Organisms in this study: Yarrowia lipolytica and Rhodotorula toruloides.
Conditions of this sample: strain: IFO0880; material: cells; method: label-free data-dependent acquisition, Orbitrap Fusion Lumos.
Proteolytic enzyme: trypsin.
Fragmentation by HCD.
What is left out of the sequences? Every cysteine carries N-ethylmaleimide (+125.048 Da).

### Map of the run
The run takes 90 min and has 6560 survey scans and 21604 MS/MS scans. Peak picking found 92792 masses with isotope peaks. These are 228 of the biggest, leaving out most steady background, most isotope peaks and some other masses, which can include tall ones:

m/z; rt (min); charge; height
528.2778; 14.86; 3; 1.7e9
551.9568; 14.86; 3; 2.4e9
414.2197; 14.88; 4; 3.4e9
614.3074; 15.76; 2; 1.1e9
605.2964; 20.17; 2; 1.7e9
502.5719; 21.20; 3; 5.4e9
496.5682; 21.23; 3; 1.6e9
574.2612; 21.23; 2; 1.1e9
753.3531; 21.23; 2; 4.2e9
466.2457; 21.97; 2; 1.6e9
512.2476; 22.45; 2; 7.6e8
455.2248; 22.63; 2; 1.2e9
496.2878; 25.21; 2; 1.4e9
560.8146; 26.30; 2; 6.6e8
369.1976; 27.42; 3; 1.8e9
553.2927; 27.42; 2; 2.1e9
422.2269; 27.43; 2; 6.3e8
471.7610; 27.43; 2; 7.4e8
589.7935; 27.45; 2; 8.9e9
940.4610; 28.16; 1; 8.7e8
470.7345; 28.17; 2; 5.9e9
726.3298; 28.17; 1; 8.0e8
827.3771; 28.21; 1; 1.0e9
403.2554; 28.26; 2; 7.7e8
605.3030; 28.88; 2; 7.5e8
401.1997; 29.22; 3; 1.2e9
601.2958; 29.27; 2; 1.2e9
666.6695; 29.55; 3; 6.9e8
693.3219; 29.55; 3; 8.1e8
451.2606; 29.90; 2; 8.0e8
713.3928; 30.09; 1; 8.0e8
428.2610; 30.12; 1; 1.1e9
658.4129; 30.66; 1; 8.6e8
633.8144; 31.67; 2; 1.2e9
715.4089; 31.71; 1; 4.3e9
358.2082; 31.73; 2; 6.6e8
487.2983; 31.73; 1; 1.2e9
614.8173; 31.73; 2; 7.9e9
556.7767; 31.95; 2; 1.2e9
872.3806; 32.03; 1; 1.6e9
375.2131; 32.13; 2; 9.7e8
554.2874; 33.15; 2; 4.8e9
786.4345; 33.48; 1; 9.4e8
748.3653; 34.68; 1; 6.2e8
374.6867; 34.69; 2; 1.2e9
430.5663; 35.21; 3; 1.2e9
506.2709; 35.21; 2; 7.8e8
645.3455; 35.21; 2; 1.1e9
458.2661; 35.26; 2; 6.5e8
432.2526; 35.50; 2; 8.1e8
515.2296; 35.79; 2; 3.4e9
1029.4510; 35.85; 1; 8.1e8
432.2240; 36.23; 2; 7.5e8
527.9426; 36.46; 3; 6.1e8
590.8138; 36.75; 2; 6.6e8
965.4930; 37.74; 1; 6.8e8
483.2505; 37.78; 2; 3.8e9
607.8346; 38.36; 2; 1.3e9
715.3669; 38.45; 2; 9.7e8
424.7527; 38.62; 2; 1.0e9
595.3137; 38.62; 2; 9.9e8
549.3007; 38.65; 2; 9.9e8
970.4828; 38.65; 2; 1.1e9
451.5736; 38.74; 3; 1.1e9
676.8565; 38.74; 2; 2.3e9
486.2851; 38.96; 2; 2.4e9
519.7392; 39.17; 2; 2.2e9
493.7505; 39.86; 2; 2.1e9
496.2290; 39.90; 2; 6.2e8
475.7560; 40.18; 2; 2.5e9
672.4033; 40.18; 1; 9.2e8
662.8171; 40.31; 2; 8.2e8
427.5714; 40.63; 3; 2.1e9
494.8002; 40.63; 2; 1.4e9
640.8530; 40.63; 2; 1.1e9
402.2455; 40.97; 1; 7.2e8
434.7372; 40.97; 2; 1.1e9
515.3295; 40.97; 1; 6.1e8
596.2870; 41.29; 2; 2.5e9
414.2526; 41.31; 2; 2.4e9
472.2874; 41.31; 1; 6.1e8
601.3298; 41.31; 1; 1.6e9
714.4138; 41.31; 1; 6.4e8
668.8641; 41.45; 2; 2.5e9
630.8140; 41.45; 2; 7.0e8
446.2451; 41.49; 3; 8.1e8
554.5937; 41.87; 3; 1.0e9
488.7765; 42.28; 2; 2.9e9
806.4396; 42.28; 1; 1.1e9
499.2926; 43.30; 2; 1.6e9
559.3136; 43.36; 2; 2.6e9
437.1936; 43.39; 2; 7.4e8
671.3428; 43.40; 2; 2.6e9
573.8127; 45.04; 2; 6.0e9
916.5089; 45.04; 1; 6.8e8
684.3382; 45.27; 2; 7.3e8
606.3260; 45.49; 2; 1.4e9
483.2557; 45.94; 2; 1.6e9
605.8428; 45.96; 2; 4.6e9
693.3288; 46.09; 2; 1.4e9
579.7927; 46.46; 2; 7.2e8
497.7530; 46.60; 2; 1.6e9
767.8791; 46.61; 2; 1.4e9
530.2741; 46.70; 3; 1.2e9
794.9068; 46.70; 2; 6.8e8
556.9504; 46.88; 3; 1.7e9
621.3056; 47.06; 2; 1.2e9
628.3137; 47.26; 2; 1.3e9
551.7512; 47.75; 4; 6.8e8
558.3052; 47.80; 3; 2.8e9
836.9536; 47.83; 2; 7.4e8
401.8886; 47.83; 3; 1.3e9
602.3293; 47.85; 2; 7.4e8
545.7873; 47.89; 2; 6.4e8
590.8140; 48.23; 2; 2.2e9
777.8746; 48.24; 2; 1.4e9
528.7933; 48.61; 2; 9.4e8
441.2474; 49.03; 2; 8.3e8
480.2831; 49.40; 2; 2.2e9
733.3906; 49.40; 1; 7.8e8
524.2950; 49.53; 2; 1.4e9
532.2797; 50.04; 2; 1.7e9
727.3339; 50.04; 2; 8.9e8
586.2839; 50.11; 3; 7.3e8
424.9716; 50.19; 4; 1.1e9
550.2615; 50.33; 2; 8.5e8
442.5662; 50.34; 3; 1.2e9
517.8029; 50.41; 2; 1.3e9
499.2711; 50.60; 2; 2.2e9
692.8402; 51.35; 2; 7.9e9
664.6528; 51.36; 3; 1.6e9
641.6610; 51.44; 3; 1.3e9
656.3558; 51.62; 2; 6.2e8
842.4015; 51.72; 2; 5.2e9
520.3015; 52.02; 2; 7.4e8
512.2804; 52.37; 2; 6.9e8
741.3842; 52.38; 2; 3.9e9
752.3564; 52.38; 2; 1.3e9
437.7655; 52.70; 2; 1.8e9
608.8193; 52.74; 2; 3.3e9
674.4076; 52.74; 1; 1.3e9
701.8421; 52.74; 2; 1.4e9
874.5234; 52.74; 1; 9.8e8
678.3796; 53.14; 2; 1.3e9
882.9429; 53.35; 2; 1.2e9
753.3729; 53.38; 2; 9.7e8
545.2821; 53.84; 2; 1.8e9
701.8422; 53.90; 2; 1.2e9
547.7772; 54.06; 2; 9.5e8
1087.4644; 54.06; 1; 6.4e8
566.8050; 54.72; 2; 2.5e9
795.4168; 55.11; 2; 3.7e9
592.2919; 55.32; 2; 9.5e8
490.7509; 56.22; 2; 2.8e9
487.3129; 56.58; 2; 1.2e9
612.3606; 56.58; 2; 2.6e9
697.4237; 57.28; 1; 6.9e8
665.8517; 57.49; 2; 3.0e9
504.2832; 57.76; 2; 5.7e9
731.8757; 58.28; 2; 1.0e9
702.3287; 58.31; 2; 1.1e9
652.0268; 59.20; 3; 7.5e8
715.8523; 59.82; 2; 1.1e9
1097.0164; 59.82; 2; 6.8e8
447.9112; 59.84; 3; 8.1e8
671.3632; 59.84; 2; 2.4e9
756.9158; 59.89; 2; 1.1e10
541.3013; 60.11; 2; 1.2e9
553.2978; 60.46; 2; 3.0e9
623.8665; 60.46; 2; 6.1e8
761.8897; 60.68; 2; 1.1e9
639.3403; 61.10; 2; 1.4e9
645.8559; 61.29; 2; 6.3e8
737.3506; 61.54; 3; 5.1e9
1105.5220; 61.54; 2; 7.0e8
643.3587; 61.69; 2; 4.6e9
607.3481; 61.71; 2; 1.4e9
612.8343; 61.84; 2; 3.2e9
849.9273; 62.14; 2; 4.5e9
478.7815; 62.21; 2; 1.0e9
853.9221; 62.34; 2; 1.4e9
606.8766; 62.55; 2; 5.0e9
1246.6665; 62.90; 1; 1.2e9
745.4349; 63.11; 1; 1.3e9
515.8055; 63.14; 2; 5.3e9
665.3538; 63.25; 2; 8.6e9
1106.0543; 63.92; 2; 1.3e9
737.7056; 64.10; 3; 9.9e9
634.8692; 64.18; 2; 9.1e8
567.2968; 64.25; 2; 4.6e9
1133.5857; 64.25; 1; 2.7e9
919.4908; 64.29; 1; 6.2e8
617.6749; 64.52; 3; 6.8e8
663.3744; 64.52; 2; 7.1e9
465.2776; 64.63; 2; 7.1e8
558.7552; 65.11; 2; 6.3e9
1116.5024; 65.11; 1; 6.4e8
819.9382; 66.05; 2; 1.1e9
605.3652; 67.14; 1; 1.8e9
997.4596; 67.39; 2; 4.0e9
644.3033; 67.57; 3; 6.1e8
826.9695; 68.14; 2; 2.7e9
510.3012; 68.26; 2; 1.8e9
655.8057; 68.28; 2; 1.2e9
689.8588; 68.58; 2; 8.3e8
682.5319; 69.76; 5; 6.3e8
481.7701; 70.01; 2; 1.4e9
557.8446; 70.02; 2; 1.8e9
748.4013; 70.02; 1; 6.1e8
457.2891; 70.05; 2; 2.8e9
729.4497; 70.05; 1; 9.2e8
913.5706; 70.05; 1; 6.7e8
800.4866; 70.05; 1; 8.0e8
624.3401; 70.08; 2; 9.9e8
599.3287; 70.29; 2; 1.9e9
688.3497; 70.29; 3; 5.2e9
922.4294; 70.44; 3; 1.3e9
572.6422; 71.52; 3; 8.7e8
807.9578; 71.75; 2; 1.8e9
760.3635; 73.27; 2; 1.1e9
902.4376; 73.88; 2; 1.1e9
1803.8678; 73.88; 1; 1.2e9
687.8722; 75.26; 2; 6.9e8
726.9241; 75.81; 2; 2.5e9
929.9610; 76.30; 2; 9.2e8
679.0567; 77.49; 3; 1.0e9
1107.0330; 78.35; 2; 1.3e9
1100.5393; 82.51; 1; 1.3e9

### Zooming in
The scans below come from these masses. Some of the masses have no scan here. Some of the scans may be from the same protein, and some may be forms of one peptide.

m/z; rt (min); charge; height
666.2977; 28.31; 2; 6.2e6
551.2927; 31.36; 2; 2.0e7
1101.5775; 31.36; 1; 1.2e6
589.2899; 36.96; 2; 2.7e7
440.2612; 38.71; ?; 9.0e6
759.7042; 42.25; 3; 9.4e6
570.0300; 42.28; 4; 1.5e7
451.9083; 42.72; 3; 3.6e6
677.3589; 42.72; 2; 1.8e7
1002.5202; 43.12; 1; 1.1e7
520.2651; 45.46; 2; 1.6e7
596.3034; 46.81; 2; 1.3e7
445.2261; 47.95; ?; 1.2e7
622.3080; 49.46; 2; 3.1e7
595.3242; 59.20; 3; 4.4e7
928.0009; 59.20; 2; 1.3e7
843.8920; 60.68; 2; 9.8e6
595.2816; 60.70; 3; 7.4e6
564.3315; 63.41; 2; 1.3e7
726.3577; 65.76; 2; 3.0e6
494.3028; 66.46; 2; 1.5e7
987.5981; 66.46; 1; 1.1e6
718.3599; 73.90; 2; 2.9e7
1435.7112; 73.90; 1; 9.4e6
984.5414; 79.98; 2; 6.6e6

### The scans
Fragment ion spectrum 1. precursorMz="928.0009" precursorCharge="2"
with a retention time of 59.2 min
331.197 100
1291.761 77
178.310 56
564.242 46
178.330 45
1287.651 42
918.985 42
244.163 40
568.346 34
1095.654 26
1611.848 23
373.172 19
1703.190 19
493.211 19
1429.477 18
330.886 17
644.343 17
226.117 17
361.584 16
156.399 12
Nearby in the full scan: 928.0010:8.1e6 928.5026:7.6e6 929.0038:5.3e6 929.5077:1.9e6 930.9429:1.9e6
Possible identities:
* APEEHPVLLTEAPINPK | 40%
* APEEHPVLLTEAPLNPK | 40%
Source protein: Actin (ACT1, A0A061B6H5)
What each peak is for the first candidate: 244.163 is y2, 568.346 is y5, 1095.654 is y10, 1291.761 is y12, 564.242 is b5, 1287.651 is b12, 644.343 is b12++, 1611.848 is b15, 918.985 is p-H2O++

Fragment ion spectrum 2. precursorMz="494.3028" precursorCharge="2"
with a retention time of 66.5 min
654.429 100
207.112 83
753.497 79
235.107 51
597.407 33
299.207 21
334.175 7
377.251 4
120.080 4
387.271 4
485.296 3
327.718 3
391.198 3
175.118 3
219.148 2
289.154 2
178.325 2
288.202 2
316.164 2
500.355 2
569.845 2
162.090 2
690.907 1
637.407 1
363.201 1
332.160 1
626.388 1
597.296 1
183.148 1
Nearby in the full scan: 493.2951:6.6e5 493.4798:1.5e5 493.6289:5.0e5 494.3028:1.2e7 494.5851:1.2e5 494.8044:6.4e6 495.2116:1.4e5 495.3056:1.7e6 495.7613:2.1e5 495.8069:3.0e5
Possible identities:
* SFVGPIVLR | 99%
Source protein: BY PROTMAP: gi|472587693|gb|EMS25189.1| DNA polymerase phi subunit [Rhodosporidium toruloides NP11] gi|647398750|emb|CDR42965.1| RHTO0S07e05952g1_1 [Rhodosporidium toruloides] (FGENESH: predicted gene_7.177, A0A0K3CL55)
What each peak is: 175.118 is y1, 288.202 is y2, 387.271 is y3, 500.355 is y4, 597.407 is y5, 299.207 is y5++, 654.429 is y6, 327.718 is y6++, 753.497 is y7, 377.251 is y7++, 235.107 is b2, 334.175 is b3, 391.198 is b4, 637.407 is y6-NH3, 316.164 is b3-H2O, 207.112 is a2, 363.201 is a4, 485.296 is p-H2O++, 120.080 is imm. F

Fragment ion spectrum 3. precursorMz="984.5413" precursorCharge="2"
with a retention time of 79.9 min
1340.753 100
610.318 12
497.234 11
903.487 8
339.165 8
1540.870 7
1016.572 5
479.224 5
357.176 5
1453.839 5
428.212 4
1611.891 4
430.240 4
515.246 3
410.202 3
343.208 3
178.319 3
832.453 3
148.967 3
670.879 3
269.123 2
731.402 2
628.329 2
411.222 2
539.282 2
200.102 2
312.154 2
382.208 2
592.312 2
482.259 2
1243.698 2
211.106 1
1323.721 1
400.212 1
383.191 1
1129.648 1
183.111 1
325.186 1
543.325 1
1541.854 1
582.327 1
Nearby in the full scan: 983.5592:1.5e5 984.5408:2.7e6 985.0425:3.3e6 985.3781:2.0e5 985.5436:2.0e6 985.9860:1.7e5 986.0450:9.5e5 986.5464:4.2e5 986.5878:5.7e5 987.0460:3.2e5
Possible identities:
* EVQASIPNLIATSTLSPAR | 99%
Source protein: Sec7 domain-containing protein (AAT19DRAFT_13738, A0A2T0ACF8)
What each peak is: 343.208 is y3, 430.240 is y4, 543.325 is y5, 731.402 is y7, 832.453 is y8, 903.487 is y9, 1016.572 is y10, 1129.648 is y11, 1243.698 is y12, 1340.753 is y13, 670.879 is y13++, 1453.839 is y14, 1540.870 is y15, 1611.891 is y16, 357.176 is b3, 428.212 is b4, 515.246 is b5, 628.329 is b6, 1323.721 is y13-NH3, 211.106 is b2-H2O, 339.165 is b3-H2O, 410.202 is b4-H2O, 497.234 is b5-H2O, 610.318 is b6-H2O, 200.102 is QA internal, 325.186 is IPN internal

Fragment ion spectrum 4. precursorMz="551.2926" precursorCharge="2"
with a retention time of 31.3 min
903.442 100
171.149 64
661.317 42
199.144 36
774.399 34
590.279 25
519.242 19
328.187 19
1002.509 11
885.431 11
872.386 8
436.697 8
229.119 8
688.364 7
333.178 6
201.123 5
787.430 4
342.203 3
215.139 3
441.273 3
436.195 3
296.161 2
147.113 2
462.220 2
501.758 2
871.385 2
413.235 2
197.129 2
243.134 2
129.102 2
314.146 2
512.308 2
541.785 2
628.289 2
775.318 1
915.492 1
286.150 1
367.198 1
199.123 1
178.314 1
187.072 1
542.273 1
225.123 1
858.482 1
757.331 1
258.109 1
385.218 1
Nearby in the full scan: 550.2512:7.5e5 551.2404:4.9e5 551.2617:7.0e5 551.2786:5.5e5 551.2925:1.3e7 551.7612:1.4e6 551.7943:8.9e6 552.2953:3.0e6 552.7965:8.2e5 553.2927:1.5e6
Possible identities:
* VVELAAGEGEK | 99%
Source protein: BY PROTMAP: gi|472587693|gb|EMS25189.1| DNA polymerase phi subunit [Rhodosporidium toruloides NP11] gi|647398750|emb|CDR42965.1| RHTO0S07e05952g1_1 [Rhodosporidium toruloides] (FGENESH: predicted gene_7.177, A0A0K3CL55)
What each peak is: 147.113 is y1, 333.178 is y3, 462.220 is y4, 519.242 is y5, 590.279 is y6, 661.317 is y7, 774.399 is y8, 903.442 is y9, 1002.509 is y10, 501.758 is y10++, 199.144 is b2, 328.187 is b3, 441.273 is b4, 512.308 is b5, 129.102 is y1-H2O, 885.431 is y9-H2O, 171.149 is a2, 187.072 is GE internal, 201.123 is VE-CO internal, 215.139 is EL-CO internal, 225.123 is EL-H2O internal, 229.119 is VE internal, 243.134 is EL internal, 258.109 is AGE internal, 342.203 is VEL internal

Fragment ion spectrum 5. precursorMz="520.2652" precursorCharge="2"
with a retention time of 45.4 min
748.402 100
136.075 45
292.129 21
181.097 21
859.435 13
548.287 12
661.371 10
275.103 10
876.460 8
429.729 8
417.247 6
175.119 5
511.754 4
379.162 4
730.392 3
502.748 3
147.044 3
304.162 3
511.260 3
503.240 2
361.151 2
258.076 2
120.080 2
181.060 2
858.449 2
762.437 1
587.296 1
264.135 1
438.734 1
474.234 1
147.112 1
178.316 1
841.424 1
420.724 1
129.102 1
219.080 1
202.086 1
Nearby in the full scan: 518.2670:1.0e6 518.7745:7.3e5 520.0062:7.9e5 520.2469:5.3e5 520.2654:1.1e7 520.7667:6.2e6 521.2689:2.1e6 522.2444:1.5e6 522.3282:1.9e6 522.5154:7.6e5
Possible identities:
* YQSLMLER | 99%
Source protein: Proteophosphoglycan 5 (FGENESH: predicted gene_13.53, A0A0K3CNU8)
What each peak is: 175.119 is y1, 304.162 is y2, 417.247 is y3, 548.287 is y4, 661.371 is y5, 748.402 is y6, 876.460 is y7, 438.734 is y7++, 292.129 is b2, 379.162 is b3, 730.392 is y6-H2O, 858.449 is y7-H2O, 859.435 is y7-NH3, 429.729 is y7-H2O++, 275.103 is b2-NH3, 361.151 is b3-H2O, 474.234 is b4-H2O, 264.135 is a2, 511.260 is p-H2O++, 511.754 is p-NH3++, 136.075 is imm. Y

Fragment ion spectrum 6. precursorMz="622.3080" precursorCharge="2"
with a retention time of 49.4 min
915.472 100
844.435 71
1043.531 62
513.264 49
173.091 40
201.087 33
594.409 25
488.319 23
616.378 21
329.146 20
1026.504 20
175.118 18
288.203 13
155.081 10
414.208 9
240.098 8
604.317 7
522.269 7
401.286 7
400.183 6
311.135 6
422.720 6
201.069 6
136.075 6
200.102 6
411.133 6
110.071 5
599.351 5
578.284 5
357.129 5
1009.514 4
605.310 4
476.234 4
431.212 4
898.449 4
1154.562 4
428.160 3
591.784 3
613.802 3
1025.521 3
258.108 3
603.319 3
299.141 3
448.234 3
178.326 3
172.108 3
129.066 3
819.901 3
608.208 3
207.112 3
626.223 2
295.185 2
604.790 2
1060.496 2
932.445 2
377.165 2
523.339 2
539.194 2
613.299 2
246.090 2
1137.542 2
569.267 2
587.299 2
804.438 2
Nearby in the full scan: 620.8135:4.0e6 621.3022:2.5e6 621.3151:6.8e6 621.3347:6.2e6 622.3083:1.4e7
Possible identities:
* AEQACQSLLR | 99%
Source protein: RHTO0S02e06458g1_1 (RHTO0S_02e06458g, A0A061APV2)
What each peak is: 175.118 is y1, 288.203 is y2, 401.286 is y3, 488.319 is y4, 616.378 is y5, 844.435 is y6, 422.720 is y6++, 915.472 is y7, 1043.531 is y8, 522.269 is y8++, 201.087 is b2, 329.146 is b3, 400.183 is b4, 599.351 is y5-NH3, 414.208 is y6-NH3++, 898.449 is y7-NH3, 1025.521 is y8-H2O, 1026.504 is y8-NH3, 513.264 is y8-H2O++, 1154.562 is y9-H2O, 311.135 is b3-H2O, 173.091 is a2, 613.299 is p-H2O++, 172.108 is QA-CO internal, 200.102 is QA internal, 240.098 is EQ-H2O internal, 258.108 is EQ internal, 428.160 is QAC internal

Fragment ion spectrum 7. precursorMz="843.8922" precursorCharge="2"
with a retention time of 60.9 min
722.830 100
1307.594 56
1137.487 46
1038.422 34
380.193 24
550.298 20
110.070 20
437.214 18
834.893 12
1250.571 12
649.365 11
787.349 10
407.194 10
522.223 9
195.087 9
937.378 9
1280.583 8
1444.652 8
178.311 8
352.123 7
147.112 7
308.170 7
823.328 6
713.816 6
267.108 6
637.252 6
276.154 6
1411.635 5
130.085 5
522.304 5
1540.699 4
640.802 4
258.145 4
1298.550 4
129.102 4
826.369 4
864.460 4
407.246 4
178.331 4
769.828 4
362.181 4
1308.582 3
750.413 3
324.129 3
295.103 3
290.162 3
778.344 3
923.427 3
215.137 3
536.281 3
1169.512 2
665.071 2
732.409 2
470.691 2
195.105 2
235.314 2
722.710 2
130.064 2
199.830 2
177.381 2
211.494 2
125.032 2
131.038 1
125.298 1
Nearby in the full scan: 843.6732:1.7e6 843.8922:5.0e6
Possible identities:
* IEHGIVTNWDDMEK | 99%
Source protein: Actin (ACT1, A0A061B6H5)
What each peak is: 147.112 is y1, 276.154 is y2, 407.194 is y3, 522.223 is y4, 637.252 is y5, 823.328 is y6, 937.378 is y7, 1038.422 is y8, 1137.487 is y9, 1250.571 is y10, 1307.594 is y11, 1444.652 is y12, 722.830 is y12++, 787.349 is y13++, 380.193 is b3, 437.214 is b4, 550.298 is b5, 649.365 is b6, 750.413 is b7, 864.460 is b8, 1280.583 is b11, 640.802 is b11++, 1411.635 is b12, 129.102 is y1-H2O, 130.085 is y1-NH3, 258.145 is y2-H2O, 713.816 is y12-H2O++, 778.344 is y13-H2O++, 362.181 is b3-H2O, 732.409 is b7-H2O, 215.137 is a2, 522.304 is a5, 834.893 is p-H2O++, 195.087 is HG internal, 267.108 is EH internal, 308.170 is HGI internal, 324.129 is EHG internal, 110.070 is imm. H

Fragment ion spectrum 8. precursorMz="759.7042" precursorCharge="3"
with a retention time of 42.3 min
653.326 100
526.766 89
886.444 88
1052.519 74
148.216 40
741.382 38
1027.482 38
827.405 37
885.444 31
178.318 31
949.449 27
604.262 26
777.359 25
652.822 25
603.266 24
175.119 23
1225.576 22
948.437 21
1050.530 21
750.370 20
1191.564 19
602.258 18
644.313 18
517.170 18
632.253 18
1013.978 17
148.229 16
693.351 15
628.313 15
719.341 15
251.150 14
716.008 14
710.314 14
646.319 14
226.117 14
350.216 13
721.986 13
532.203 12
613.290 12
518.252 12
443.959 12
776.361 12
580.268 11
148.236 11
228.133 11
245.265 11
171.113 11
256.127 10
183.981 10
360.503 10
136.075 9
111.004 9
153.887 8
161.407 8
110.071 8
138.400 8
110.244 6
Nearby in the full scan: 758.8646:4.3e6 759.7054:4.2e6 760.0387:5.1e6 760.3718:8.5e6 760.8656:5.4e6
Possible identities:
* IHVDDLYGGGPTPQGSSAVNHR | 90%
Source protein: BY PROTMAP: gi|647401527|emb|CDR47830.1| RHTO0S15e02520g1_1 [Rhodosporidium toruloides] (FGENESH: predicted gene_7.430, A0A0K3CEP0)
What each peak is: 175.119 is y1, 827.405 is y8, 1052.519 is y10, 526.766 is y10++, 1013.978 is y20++, 251.150 is b2, 350.216 is b3, 580.268 is b5, 693.351 is b6, 1027.482 is b10, 1225.576 is b12, 613.290 is b12++, 518.252 is y10-NH3++, 652.822 is b13-H2O++, 256.127 is GPT internal, 110.071 is imm. H, 136.075 is imm. Y

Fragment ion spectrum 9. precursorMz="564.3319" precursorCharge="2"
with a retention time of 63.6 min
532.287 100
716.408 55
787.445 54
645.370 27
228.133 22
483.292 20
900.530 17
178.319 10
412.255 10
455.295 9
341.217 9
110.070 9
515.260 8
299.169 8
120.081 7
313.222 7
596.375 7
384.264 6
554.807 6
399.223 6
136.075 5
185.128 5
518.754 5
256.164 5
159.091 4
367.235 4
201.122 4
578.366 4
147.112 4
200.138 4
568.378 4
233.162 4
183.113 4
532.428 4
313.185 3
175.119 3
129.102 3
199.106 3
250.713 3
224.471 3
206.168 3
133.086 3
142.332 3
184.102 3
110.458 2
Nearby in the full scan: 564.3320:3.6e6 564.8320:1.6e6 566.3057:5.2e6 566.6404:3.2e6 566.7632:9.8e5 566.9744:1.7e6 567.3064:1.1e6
Possible identities:
* AGVLAALPPYR | 99%
Source protein: BY PROTMAP: gi|472587693|gb|EMS25189.1| DNA polymerase phi subunit [Rhodosporidium toruloides NP11] gi|647398750|emb|CDR42965.1| RHTO0S07e05952g1_1 [Rhodosporidium toruloides] (FGENESH: predicted gene_7.177, A0A0K3CL55)
What each peak is: 175.119 is y1, 532.287 is y4, 645.370 is y5, 716.408 is y6, 787.445 is y7, 900.530 is y8, 228.133 is b3, 341.217 is b4, 412.255 is b5, 483.292 is b6, 596.375 is b7, 515.260 is y4-NH3, 578.366 is b7-H2O, 200.138 is a3, 313.222 is a4, 455.295 is a6, 568.378 is a7, 185.128 is LA internal, 256.164 is LAA internal, 136.075 is imm. Y

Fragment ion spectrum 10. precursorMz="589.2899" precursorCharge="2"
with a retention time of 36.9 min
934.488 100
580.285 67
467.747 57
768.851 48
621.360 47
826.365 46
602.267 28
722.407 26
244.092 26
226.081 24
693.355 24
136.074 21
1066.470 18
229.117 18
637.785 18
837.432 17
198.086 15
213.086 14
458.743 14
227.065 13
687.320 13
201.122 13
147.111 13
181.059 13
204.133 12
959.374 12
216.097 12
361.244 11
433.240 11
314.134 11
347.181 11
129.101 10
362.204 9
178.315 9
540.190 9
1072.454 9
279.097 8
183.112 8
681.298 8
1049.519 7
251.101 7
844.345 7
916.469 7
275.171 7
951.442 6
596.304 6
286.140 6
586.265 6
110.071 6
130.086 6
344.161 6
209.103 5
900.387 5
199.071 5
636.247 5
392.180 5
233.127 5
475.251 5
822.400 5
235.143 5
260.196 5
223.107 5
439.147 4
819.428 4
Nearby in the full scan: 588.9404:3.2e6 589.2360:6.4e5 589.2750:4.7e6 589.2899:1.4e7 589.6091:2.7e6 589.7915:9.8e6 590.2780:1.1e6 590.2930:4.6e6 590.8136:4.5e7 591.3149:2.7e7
Possible identities:
* QDPDTPYTLK | 99%
Source protein: BY PROTMAP: gi|472587693|gb|EMS25189.1| DNA polymerase phi subunit [Rhodosporidium toruloides NP11] gi|647398750|emb|CDR42965.1| RHTO0S07e05952g1_1 [Rhodosporidium toruloides] (FGENESH: predicted gene_7.177, A0A0K3CL55)
What each peak is: 147.111 is y1, 260.196 is y2, 361.244 is y3, 621.360 is y5, 722.407 is y6, 837.432 is y7, 934.488 is y8, 467.747 is y8++, 1049.519 is y9, 244.092 is b2, 129.101 is y1-H2O, 130.086 is y1-NH3, 819.428 is y7-H2O, 916.469 is y8-H2O, 458.743 is y8-H2O++, 226.081 is b2-H2O, 227.065 is b2-NH3, 439.147 is b4-NH3, 540.190 is b5-NH3, 216.097 is a2, 580.285 is p-H2O++, 213.086 is DP internal, 314.134 is PDT internal, 475.251 is PYTL internal, 136.074 is imm. Y

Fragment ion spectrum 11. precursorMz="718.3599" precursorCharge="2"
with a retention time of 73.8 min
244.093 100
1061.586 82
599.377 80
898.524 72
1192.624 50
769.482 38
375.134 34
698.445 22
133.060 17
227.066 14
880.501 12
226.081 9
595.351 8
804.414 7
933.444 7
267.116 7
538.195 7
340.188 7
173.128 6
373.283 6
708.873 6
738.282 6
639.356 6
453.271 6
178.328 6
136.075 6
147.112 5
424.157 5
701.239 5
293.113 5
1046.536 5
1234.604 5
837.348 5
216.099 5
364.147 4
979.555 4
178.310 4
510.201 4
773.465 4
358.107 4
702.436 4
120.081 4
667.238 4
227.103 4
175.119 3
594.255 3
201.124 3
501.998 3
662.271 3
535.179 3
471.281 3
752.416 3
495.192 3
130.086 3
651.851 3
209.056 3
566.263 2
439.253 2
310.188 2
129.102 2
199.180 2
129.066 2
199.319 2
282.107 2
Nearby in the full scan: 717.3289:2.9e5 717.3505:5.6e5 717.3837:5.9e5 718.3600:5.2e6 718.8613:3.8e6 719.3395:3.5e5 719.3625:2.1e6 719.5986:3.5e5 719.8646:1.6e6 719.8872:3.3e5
Possible identities:
* DQMYEAVPELLK | 99%
Source protein: Sec7 domain-containing protein (AAT19DRAFT_13738, A0A2T0ACF8)
What each peak is: 147.112 is y1, 373.283 is y3, 599.377 is y5, 698.445 is y6, 769.482 is y7, 898.524 is y8, 1061.586 is y9, 1192.624 is y10, 244.093 is b2, 375.134 is b3, 538.195 is b4, 667.238 is b5, 738.282 is b6, 837.348 is b7, 129.102 is y1-H2O, 130.086 is y1-NH3, 226.081 is b2-H2O, 227.066 is b2-NH3, 358.107 is b3-NH3, 216.099 is a2, 510.201 is a4, 227.103 is PE internal, 293.113 is YE internal, 340.188 is PEL internal, 424.157 is MYE internal, 439.253 is VPEL internal, 453.271 is PELL internal, 495.192 is MYEA internal, 136.075 is imm. Y

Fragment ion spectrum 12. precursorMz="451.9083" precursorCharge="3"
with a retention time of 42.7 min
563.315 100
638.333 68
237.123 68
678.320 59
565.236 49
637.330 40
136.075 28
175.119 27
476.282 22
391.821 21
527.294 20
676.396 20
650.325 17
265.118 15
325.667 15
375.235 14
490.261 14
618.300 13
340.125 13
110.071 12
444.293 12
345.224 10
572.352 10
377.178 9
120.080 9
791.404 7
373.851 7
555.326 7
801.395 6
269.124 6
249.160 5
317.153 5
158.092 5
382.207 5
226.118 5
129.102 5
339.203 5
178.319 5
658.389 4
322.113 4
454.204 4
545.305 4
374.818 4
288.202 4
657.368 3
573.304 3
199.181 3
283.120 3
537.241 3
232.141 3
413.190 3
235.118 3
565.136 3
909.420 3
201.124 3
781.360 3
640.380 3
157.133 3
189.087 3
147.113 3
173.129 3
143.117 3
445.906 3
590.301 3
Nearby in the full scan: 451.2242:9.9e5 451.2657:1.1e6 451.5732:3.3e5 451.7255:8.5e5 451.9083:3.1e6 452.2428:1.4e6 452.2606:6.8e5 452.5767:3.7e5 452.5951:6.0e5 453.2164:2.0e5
Possible identities:
* SDHPQILSTSLR | 99%
Source protein: Sec7 domain-containing protein (AAT19DRAFT_13738, A0A2T0ACF8)
What each peak is: 175.119 is y1, 288.202 is y2, 375.235 is y3, 476.282 is y4, 563.315 is y5, 676.396 is y6, 340.125 is b3, 565.236 is b5, 283.120 is b5++, 678.320 is b6, 791.404 is b7, 590.301 is b11++, 158.092 is y1-NH3, 545.305 is y5-H2O, 658.389 is y6-H2O, 322.113 is b3-H2O, 537.241 is a5, 650.325 is a6, 445.906 is p-H2O+++, 173.129 is LS-CO internal, 189.087 is ST internal, 201.124 is LS internal, 226.118 is PQ internal, 235.118 is HP internal, 339.203 is PQI internal, 110.071 is imm. H

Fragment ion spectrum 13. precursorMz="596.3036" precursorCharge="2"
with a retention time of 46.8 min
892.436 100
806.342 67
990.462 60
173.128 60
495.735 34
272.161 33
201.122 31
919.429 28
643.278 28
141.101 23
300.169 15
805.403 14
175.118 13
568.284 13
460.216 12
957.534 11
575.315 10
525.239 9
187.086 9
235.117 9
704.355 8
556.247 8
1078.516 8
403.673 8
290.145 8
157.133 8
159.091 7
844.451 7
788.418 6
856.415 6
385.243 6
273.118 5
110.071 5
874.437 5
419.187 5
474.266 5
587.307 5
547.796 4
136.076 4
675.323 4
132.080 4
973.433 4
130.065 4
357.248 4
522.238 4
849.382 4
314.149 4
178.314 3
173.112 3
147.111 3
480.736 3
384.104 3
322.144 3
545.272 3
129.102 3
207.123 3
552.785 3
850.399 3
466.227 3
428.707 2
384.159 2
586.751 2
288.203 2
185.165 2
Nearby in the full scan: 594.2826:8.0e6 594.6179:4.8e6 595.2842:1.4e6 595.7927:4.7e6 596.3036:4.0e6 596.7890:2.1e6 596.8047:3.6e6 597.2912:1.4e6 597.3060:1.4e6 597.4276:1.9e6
Possible identities:
* LWSTETGELR | 99%
Source protein: BY PROTMAP: gi|647401527|emb|CDR47830.1| RHTO0S15e02520g1_1 [Rhodosporidium toruloides] (FGENESH: predicted gene_7.430, A0A0K3CEP0)
What each peak is: 175.118 is y1, 288.203 is y2, 474.266 is y4, 575.315 is y5, 704.355 is y6, 805.403 is y7, 892.436 is y8, 1078.516 is y9, 300.169 is b2, 159.091 is imm. W

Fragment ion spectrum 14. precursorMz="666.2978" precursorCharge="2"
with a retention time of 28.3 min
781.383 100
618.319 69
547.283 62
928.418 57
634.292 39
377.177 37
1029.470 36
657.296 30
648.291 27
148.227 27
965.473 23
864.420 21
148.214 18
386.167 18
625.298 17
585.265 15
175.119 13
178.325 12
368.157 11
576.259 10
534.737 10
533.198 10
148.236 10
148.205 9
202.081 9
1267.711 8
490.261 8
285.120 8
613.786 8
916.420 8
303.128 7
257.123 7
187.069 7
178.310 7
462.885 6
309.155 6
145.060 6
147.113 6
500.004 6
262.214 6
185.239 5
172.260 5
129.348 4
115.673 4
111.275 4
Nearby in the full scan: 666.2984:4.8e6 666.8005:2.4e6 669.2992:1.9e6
Possible identities:
* SGGTTM[Oxidation]YAGISDR | 99%
Source protein: Actin (ACT1, A0A061B6H5)
What each peak is: 175.119 is y1, 377.177 is y3, 490.261 is y4, 547.283 is y5, 618.319 is y6, 781.383 is y7, 928.418 is y8, 1029.470 is y9, 145.060 is b2, 202.081 is b3, 303.128 is b4, 864.420 is y8-CH4SO, 965.473 is y9-CH4SO, 585.265 is y11-H2O++, 285.120 is b4-H2O, 386.167 is b5-H2O, 533.198 is b6-H2O, 657.296 is p-H2O++

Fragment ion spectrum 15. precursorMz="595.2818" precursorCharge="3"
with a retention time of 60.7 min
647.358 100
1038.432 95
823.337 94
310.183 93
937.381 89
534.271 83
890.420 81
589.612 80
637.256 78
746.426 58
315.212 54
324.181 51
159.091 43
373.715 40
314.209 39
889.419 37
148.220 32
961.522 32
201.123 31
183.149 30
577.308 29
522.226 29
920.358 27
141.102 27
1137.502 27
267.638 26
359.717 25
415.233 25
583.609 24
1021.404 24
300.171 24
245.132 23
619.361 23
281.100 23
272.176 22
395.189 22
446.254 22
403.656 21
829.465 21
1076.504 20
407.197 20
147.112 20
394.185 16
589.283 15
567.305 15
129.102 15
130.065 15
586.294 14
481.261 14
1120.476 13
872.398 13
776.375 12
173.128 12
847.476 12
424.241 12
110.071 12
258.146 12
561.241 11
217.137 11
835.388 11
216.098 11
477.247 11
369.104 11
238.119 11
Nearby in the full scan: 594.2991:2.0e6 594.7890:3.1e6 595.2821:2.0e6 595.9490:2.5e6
Compared with scan 7, the neutral mass is about 97.05 Da heavier. The two peak together, so the shorter may have broken off the longer in the ion source. Shared peaks include that scan's y1, y3, y4, y5, y6, y7, y8 and y9. Moved by the same mass: that scan's b3 to 477.247 (b4 here), b4 to 534.271 (b5 here), b5 to 647.358 (b6 here), b6 to 746.426 (b7 here), b7 to 847.476 (b8 here).
Possible identities:
* PIEHGIVTNWDDMEK | 99%
Source protein: Actin (ACT1, A0A061B6H5)
What each peak is: 147.112 is y1, 407.197 is y3, 522.226 is y4, 637.256 is y5, 823.337 is y6, 937.381 is y7, 1038.432 is y8, 1137.502 is y9, 477.247 is b4, 534.271 is b5, 267.638 is b5++, 647.358 is b6, 324.181 is b6++, 746.426 is b7, 373.715 is b7++, 847.476 is b8, 424.241 is b8++, 961.522 is b9, 481.261 is b9++, 129.102 is y1-H2O, 258.146 is y2-H2O, 403.656 is y6-NH3++, 920.358 is y7-NH3, 1021.404 is y8-NH3, 1120.476 is y9-NH3, 835.388 is y14-NH3++, 829.465 is b8-H2O, 415.233 is b8-H2O++, 183.149 is a2, 619.361 is a6, 589.283 is p-H2O+++, 589.612 is p-NH3+++, 173.128 is VT-CO internal, 201.123 is VT internal, 216.098 is TN internal, 314.209 is IVT internal, 110.071 is imm. H, 159.091 is imm. W

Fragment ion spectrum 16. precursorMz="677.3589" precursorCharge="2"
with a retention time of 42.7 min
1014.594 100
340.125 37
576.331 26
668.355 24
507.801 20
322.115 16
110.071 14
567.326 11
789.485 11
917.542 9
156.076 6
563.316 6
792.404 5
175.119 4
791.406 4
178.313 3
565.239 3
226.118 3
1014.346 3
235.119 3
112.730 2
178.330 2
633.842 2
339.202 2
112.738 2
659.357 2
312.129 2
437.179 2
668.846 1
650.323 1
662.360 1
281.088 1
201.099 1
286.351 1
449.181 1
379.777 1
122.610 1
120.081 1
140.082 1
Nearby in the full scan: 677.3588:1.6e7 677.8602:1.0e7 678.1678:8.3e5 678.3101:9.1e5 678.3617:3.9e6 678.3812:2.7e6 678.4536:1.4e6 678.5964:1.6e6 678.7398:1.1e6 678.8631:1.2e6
The same neutral mass as scan 12, at another charge and at about the same time. Shared peaks include scan 12's b3, b5, b7, y1 and y5.
Possible identities:
* SDHPQILSTSLR | 99%
Source protein: Sec7 domain-containing protein (AAT19DRAFT_13738, A0A2T0ACF8)
What each peak is: 175.119 is y1, 563.316 is y5, 789.485 is y7, 917.542 is y8, 1014.594 is y9, 507.801 is y9++, 576.331 is y10++, 633.842 is y11++, 340.125 is b3, 437.179 is b4, 565.239 is b5, 791.406 is b7, 567.326 is y10-H2O++, 322.115 is b3-H2O, 312.129 is a3, 668.355 is p-H2O++, 668.846 is p-NH3++, 226.118 is PQ internal, 235.119 is HP internal, 339.202 is PQI internal, 110.071 is imm. H

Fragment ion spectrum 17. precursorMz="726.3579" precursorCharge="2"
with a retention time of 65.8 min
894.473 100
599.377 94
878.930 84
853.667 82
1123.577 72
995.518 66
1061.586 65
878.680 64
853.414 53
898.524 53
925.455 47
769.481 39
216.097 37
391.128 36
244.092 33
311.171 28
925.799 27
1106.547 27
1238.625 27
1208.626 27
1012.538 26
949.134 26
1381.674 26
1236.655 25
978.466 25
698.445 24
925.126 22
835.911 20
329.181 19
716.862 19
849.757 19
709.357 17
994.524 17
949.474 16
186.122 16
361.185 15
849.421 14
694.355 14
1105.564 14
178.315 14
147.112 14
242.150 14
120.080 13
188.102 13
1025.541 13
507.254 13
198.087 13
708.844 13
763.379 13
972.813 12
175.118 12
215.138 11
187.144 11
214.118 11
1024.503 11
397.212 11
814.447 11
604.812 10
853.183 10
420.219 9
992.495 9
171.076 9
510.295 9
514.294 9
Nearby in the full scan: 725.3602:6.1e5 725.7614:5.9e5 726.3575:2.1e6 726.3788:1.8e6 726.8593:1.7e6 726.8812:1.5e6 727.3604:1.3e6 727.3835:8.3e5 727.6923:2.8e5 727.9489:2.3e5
Relative to scan 11, this peptide measures about 16.00 Da heavier. The peaks in common include scan 11's b2, y1, y5, y6, y7, y8 and y9. Shifted by that mass: scan 11's b3 to 391.128, y10 to 1208.626.
Possible identities:
* DQM[Oxidation]YEAVPELLK | 99%
Source protein: Sec7 domain-containing protein (AAT19DRAFT_13738, A0A2T0ACF8)
What each peak is: 147.112 is y1, 599.377 is y5, 698.445 is y6, 769.481 is y7, 898.524 is y8, 1061.586 is y9, 1208.626 is y10, 604.812 is y10++, 244.092 is b2, 391.128 is b3, 216.097 is a2, 694.355 is p-CH4SO++
Probably mixed in: NTIQTPWTLYSK, charge 2, m/z 726.38; its peaks: 329.181 is b3, 510.295 is y4, 894.473 is y7, 995.518 is y8, 1123.577 is y9, 1236.655 is y10

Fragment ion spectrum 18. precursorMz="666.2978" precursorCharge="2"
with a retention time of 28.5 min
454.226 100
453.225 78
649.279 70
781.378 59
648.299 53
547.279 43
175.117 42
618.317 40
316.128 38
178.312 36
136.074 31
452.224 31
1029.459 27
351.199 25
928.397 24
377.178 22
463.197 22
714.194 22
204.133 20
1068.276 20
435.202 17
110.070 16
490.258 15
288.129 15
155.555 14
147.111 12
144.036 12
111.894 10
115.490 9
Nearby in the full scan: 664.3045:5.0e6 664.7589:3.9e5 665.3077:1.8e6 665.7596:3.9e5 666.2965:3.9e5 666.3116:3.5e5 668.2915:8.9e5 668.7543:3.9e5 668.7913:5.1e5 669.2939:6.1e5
Same precursor as scan 14 and at about the same time. Shared peaks include scan 14's y1, y3, y4, y5, y6, y7 and y9.
Possible identities:
* SGGTTM[Oxidation]YAGISDR | 99%
Source protein: Actin (ACT1, A0A061B6H5)
What each peak is: 175.117 is y1, 377.178 is y3, 490.258 is y4, 547.279 is y5, 618.317 is y6, 781.378 is y7, 1029.459 is y9, 136.074 is imm. Y

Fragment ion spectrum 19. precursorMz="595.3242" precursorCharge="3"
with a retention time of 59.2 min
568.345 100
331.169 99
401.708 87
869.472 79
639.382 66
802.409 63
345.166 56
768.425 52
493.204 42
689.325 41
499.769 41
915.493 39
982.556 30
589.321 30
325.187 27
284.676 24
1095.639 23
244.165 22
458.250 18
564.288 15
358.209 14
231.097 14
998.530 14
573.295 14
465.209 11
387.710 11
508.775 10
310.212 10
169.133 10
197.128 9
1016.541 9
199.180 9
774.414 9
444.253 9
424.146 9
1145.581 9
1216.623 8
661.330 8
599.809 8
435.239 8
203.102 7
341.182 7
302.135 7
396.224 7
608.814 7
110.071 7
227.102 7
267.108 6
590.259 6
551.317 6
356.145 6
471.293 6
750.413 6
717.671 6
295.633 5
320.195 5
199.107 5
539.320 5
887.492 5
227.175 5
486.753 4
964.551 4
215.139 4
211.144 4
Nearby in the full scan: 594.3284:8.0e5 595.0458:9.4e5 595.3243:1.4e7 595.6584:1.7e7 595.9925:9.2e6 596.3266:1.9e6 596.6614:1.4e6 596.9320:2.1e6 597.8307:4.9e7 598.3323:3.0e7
Possible identities:
* PEEHPVLLTEAPINPK | 50%
* PEEHPVLLTEAPLNPK | 50%
Source protein: Actin (ACT1, A0A061B6H5)
What each peak is for the first candidate: 244.165 is y2, 358.209 is y3, 471.293 is y4, 568.345 is y5, 284.676 is y5++, 639.382 is y6, 320.195 is y6++, 768.425 is y7, 869.472 is y8, 435.239 is y8++, 982.556 is y9, 1095.639 is y10, 227.102 is b2, 356.145 is b3, 493.204 is b4, 590.259 is b5, 295.633 is b5++, 689.325 is b6, 345.166 is b6++, 802.409 is b7, 401.708 is b7++, 915.493 is b8, 458.250 is b8++, 1016.541 is b9, 508.775 is b9++, 1145.581 is b10, 573.295 is b10++, 1216.623 is b11, 608.814 is b11++, 341.182 is y3-NH3, 551.317 is y5-NH3, 750.413 is y7-H2O, 964.551 is y9-H2O, 539.320 is y10-H2O++, 998.530 is b9-H2O, 499.769 is b9-H2O++, 564.288 is b10-H2O++, 599.809 is b11-H2O++, 199.107 is a2, 465.209 is a4, 661.330 is a6, 774.414 is a7, 887.492 is a8, 589.321 is p-H2O+++, 169.133 is PV-CO internal, 197.128 is PV internal, 199.180 is LL-CO internal, 203.102 is TE-CO internal, 211.144 is PI internal, 215.139 is LT internal, 227.175 is LL internal, 231.097 is TE internal, 267.108 is EH internal, 302.135 is TEA internal, 310.212 is PVL internal, 325.187 is PIN internal, 396.224 is APIN internal, 110.071 is imm. H

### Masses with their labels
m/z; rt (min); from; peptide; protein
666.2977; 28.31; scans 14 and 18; SGGTTM[Oxidation]YAGISDR; ACT1
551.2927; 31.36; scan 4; VVELAAGEGEK; BY PROTMAP: gi|472587693|gb|EMS25189.1| DNA polymerase phi subunit [Rhodosporidium toruloides NP11] gi|647398750|emb|CDR42965.1| RHTO0S07e05952g1_1 [Rhodosporidium toruloides] (A0A0K3CL55)
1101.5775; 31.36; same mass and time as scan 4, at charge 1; VVELAAGEGEK; BY PROTMAP: gi|472587693|gb|EMS25189.1| DNA polymerase phi subunit [Rhodosporidium toruloides NP11] gi|647398750|emb|CDR42965.1| RHTO0S07e05952g1_1 [Rhodosporidium toruloides] (A0A0K3CL55)
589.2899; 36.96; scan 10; QDPDTPYTLK; BY PROTMAP: gi|472587693|gb|EMS25189.1| DNA polymerase phi subunit [Rhodosporidium toruloides NP11] gi|647398750|emb|CDR42965.1| RHTO0S07e05952g1_1 [Rhodosporidium toruloides] (A0A0K3CL55)
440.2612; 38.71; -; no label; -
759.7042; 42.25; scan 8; IHVDDLYGGGPTPQGSSAVNHR; BY PROTMAP: gi|647401527|emb|CDR47830.1| RHTO0S15e02520g1_1 [Rhodosporidium toruloides] (A0A0K3CEP0)
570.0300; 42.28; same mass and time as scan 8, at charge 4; IHVDDLYGGGPTPQGSSAVNHR; BY PROTMAP: gi|647401527|emb|CDR47830.1| RHTO0S15e02520g1_1 [Rhodosporidium toruloides] (A0A0K3CEP0)
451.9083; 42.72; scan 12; SDHPQILSTSLR; Sec7 domain-containing protein (A0A2T0ACF8)
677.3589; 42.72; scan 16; SDHPQILSTSLR; Sec7 domain-containing protein (A0A2T0ACF8)
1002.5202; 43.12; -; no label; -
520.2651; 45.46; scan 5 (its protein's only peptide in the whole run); YQSLMLER; Proteophosphoglycan 5 (A0A0K3CNU8) (rests on one peptide)
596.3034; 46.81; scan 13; LWSTETGELR; BY PROTMAP: gi|647401527|emb|CDR47830.1| RHTO0S15e02520g1_1 [Rhodosporidium toruloides] (A0A0K3CEP0)
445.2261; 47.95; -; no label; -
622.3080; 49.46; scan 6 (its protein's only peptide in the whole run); AEQACQSLLR; RHTO0S02e06458g1_1 (A0A061APV2) (rests on one peptide)
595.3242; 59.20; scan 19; PEEHPVLLTEAPINPK (I or L uncertain); ACT1
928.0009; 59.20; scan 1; APEEHPVLLTEAPINPK (I or L uncertain); ACT1
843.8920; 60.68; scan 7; IEHGIVTNWDDMEK; ACT1
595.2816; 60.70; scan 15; PIEHGIVTNWDDMEK; ACT1
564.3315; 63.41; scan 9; AGVLAALPPYR; BY PROTMAP: gi|472587693|gb|EMS25189.1| DNA polymerase phi subunit [Rhodosporidium toruloides NP11] gi|647398750|emb|CDR42965.1| RHTO0S07e05952g1_1 [Rhodosporidium toruloides] (A0A0K3CL55)
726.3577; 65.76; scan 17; DQM[Oxidation]YEAVPELLK; Sec7 domain-containing protein (A0A2T0ACF8)
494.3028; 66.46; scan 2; SFVGPIVLR; BY PROTMAP: gi|472587693|gb|EMS25189.1| DNA polymerase phi subunit [Rhodosporidium toruloides NP11] gi|647398750|emb|CDR42965.1| RHTO0S07e05952g1_1 [Rhodosporidium toruloides] (A0A0K3CL55)
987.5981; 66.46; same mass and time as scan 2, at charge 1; SFVGPIVLR; BY PROTMAP: gi|472587693|gb|EMS25189.1| DNA polymerase phi subunit [Rhodosporidium toruloides NP11] gi|647398750|emb|CDR42965.1| RHTO0S07e05952g1_1 [Rhodosporidium toruloides] (A0A0K3CL55)
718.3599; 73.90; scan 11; DQMYEAVPELLK; Sec7 domain-containing protein (A0A2T0ACF8)
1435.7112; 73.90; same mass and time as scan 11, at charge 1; DQMYEAVPELLK; Sec7 domain-containing protein (A0A2T0ACF8)
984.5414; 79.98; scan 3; EVQASIPNLIATSTLSPAR; Sec7 domain-containing protein (A0A2T0ACF8)

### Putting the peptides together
- Scans 1, 7, 14, 15, 18 and 19: 5 peptides of Actin (ACT1, A0A061B6H5). These scans cover residues 70-84, 97-113 and 300-312 of its 375 residues.
- Scans 2, 4, 9 and 10: 4 peptides of BY PROTMAP: gi|472587693|gb|EMS25189.1| DNA polymerase phi subunit [Rhodosporidium toruloides NP11] gi|647398750|emb|CDR42965.1| RHTO0S07e05952g1_1 [Rhodosporidium toruloides] (FGENESH: predicted gene_7.177, A0A0K3CL55). These scans cover residues 51-60, 725-733, 1044-1054 and 1084-1094 of its 1271 residues.
- Scans 3, 11, 12, 16 and 17: 3 peptides of Sec7 domain-containing protein (AAT19DRAFT_13738, A0A2T0ACF8). These scans cover residues 420-431, 1318-1336 and 1465-1476 of its 1599 residues.
- Scans 8 and 13: 2 peptides of BY PROTMAP: gi|647401527|emb|CDR47830.1| RHTO0S15e02520g1_1 [Rhodosporidium toruloides] (FGENESH: predicted gene_7.430, A0A0K3CEP0). These scans cover residues 519-540 and 835-844 of its 1125 residues.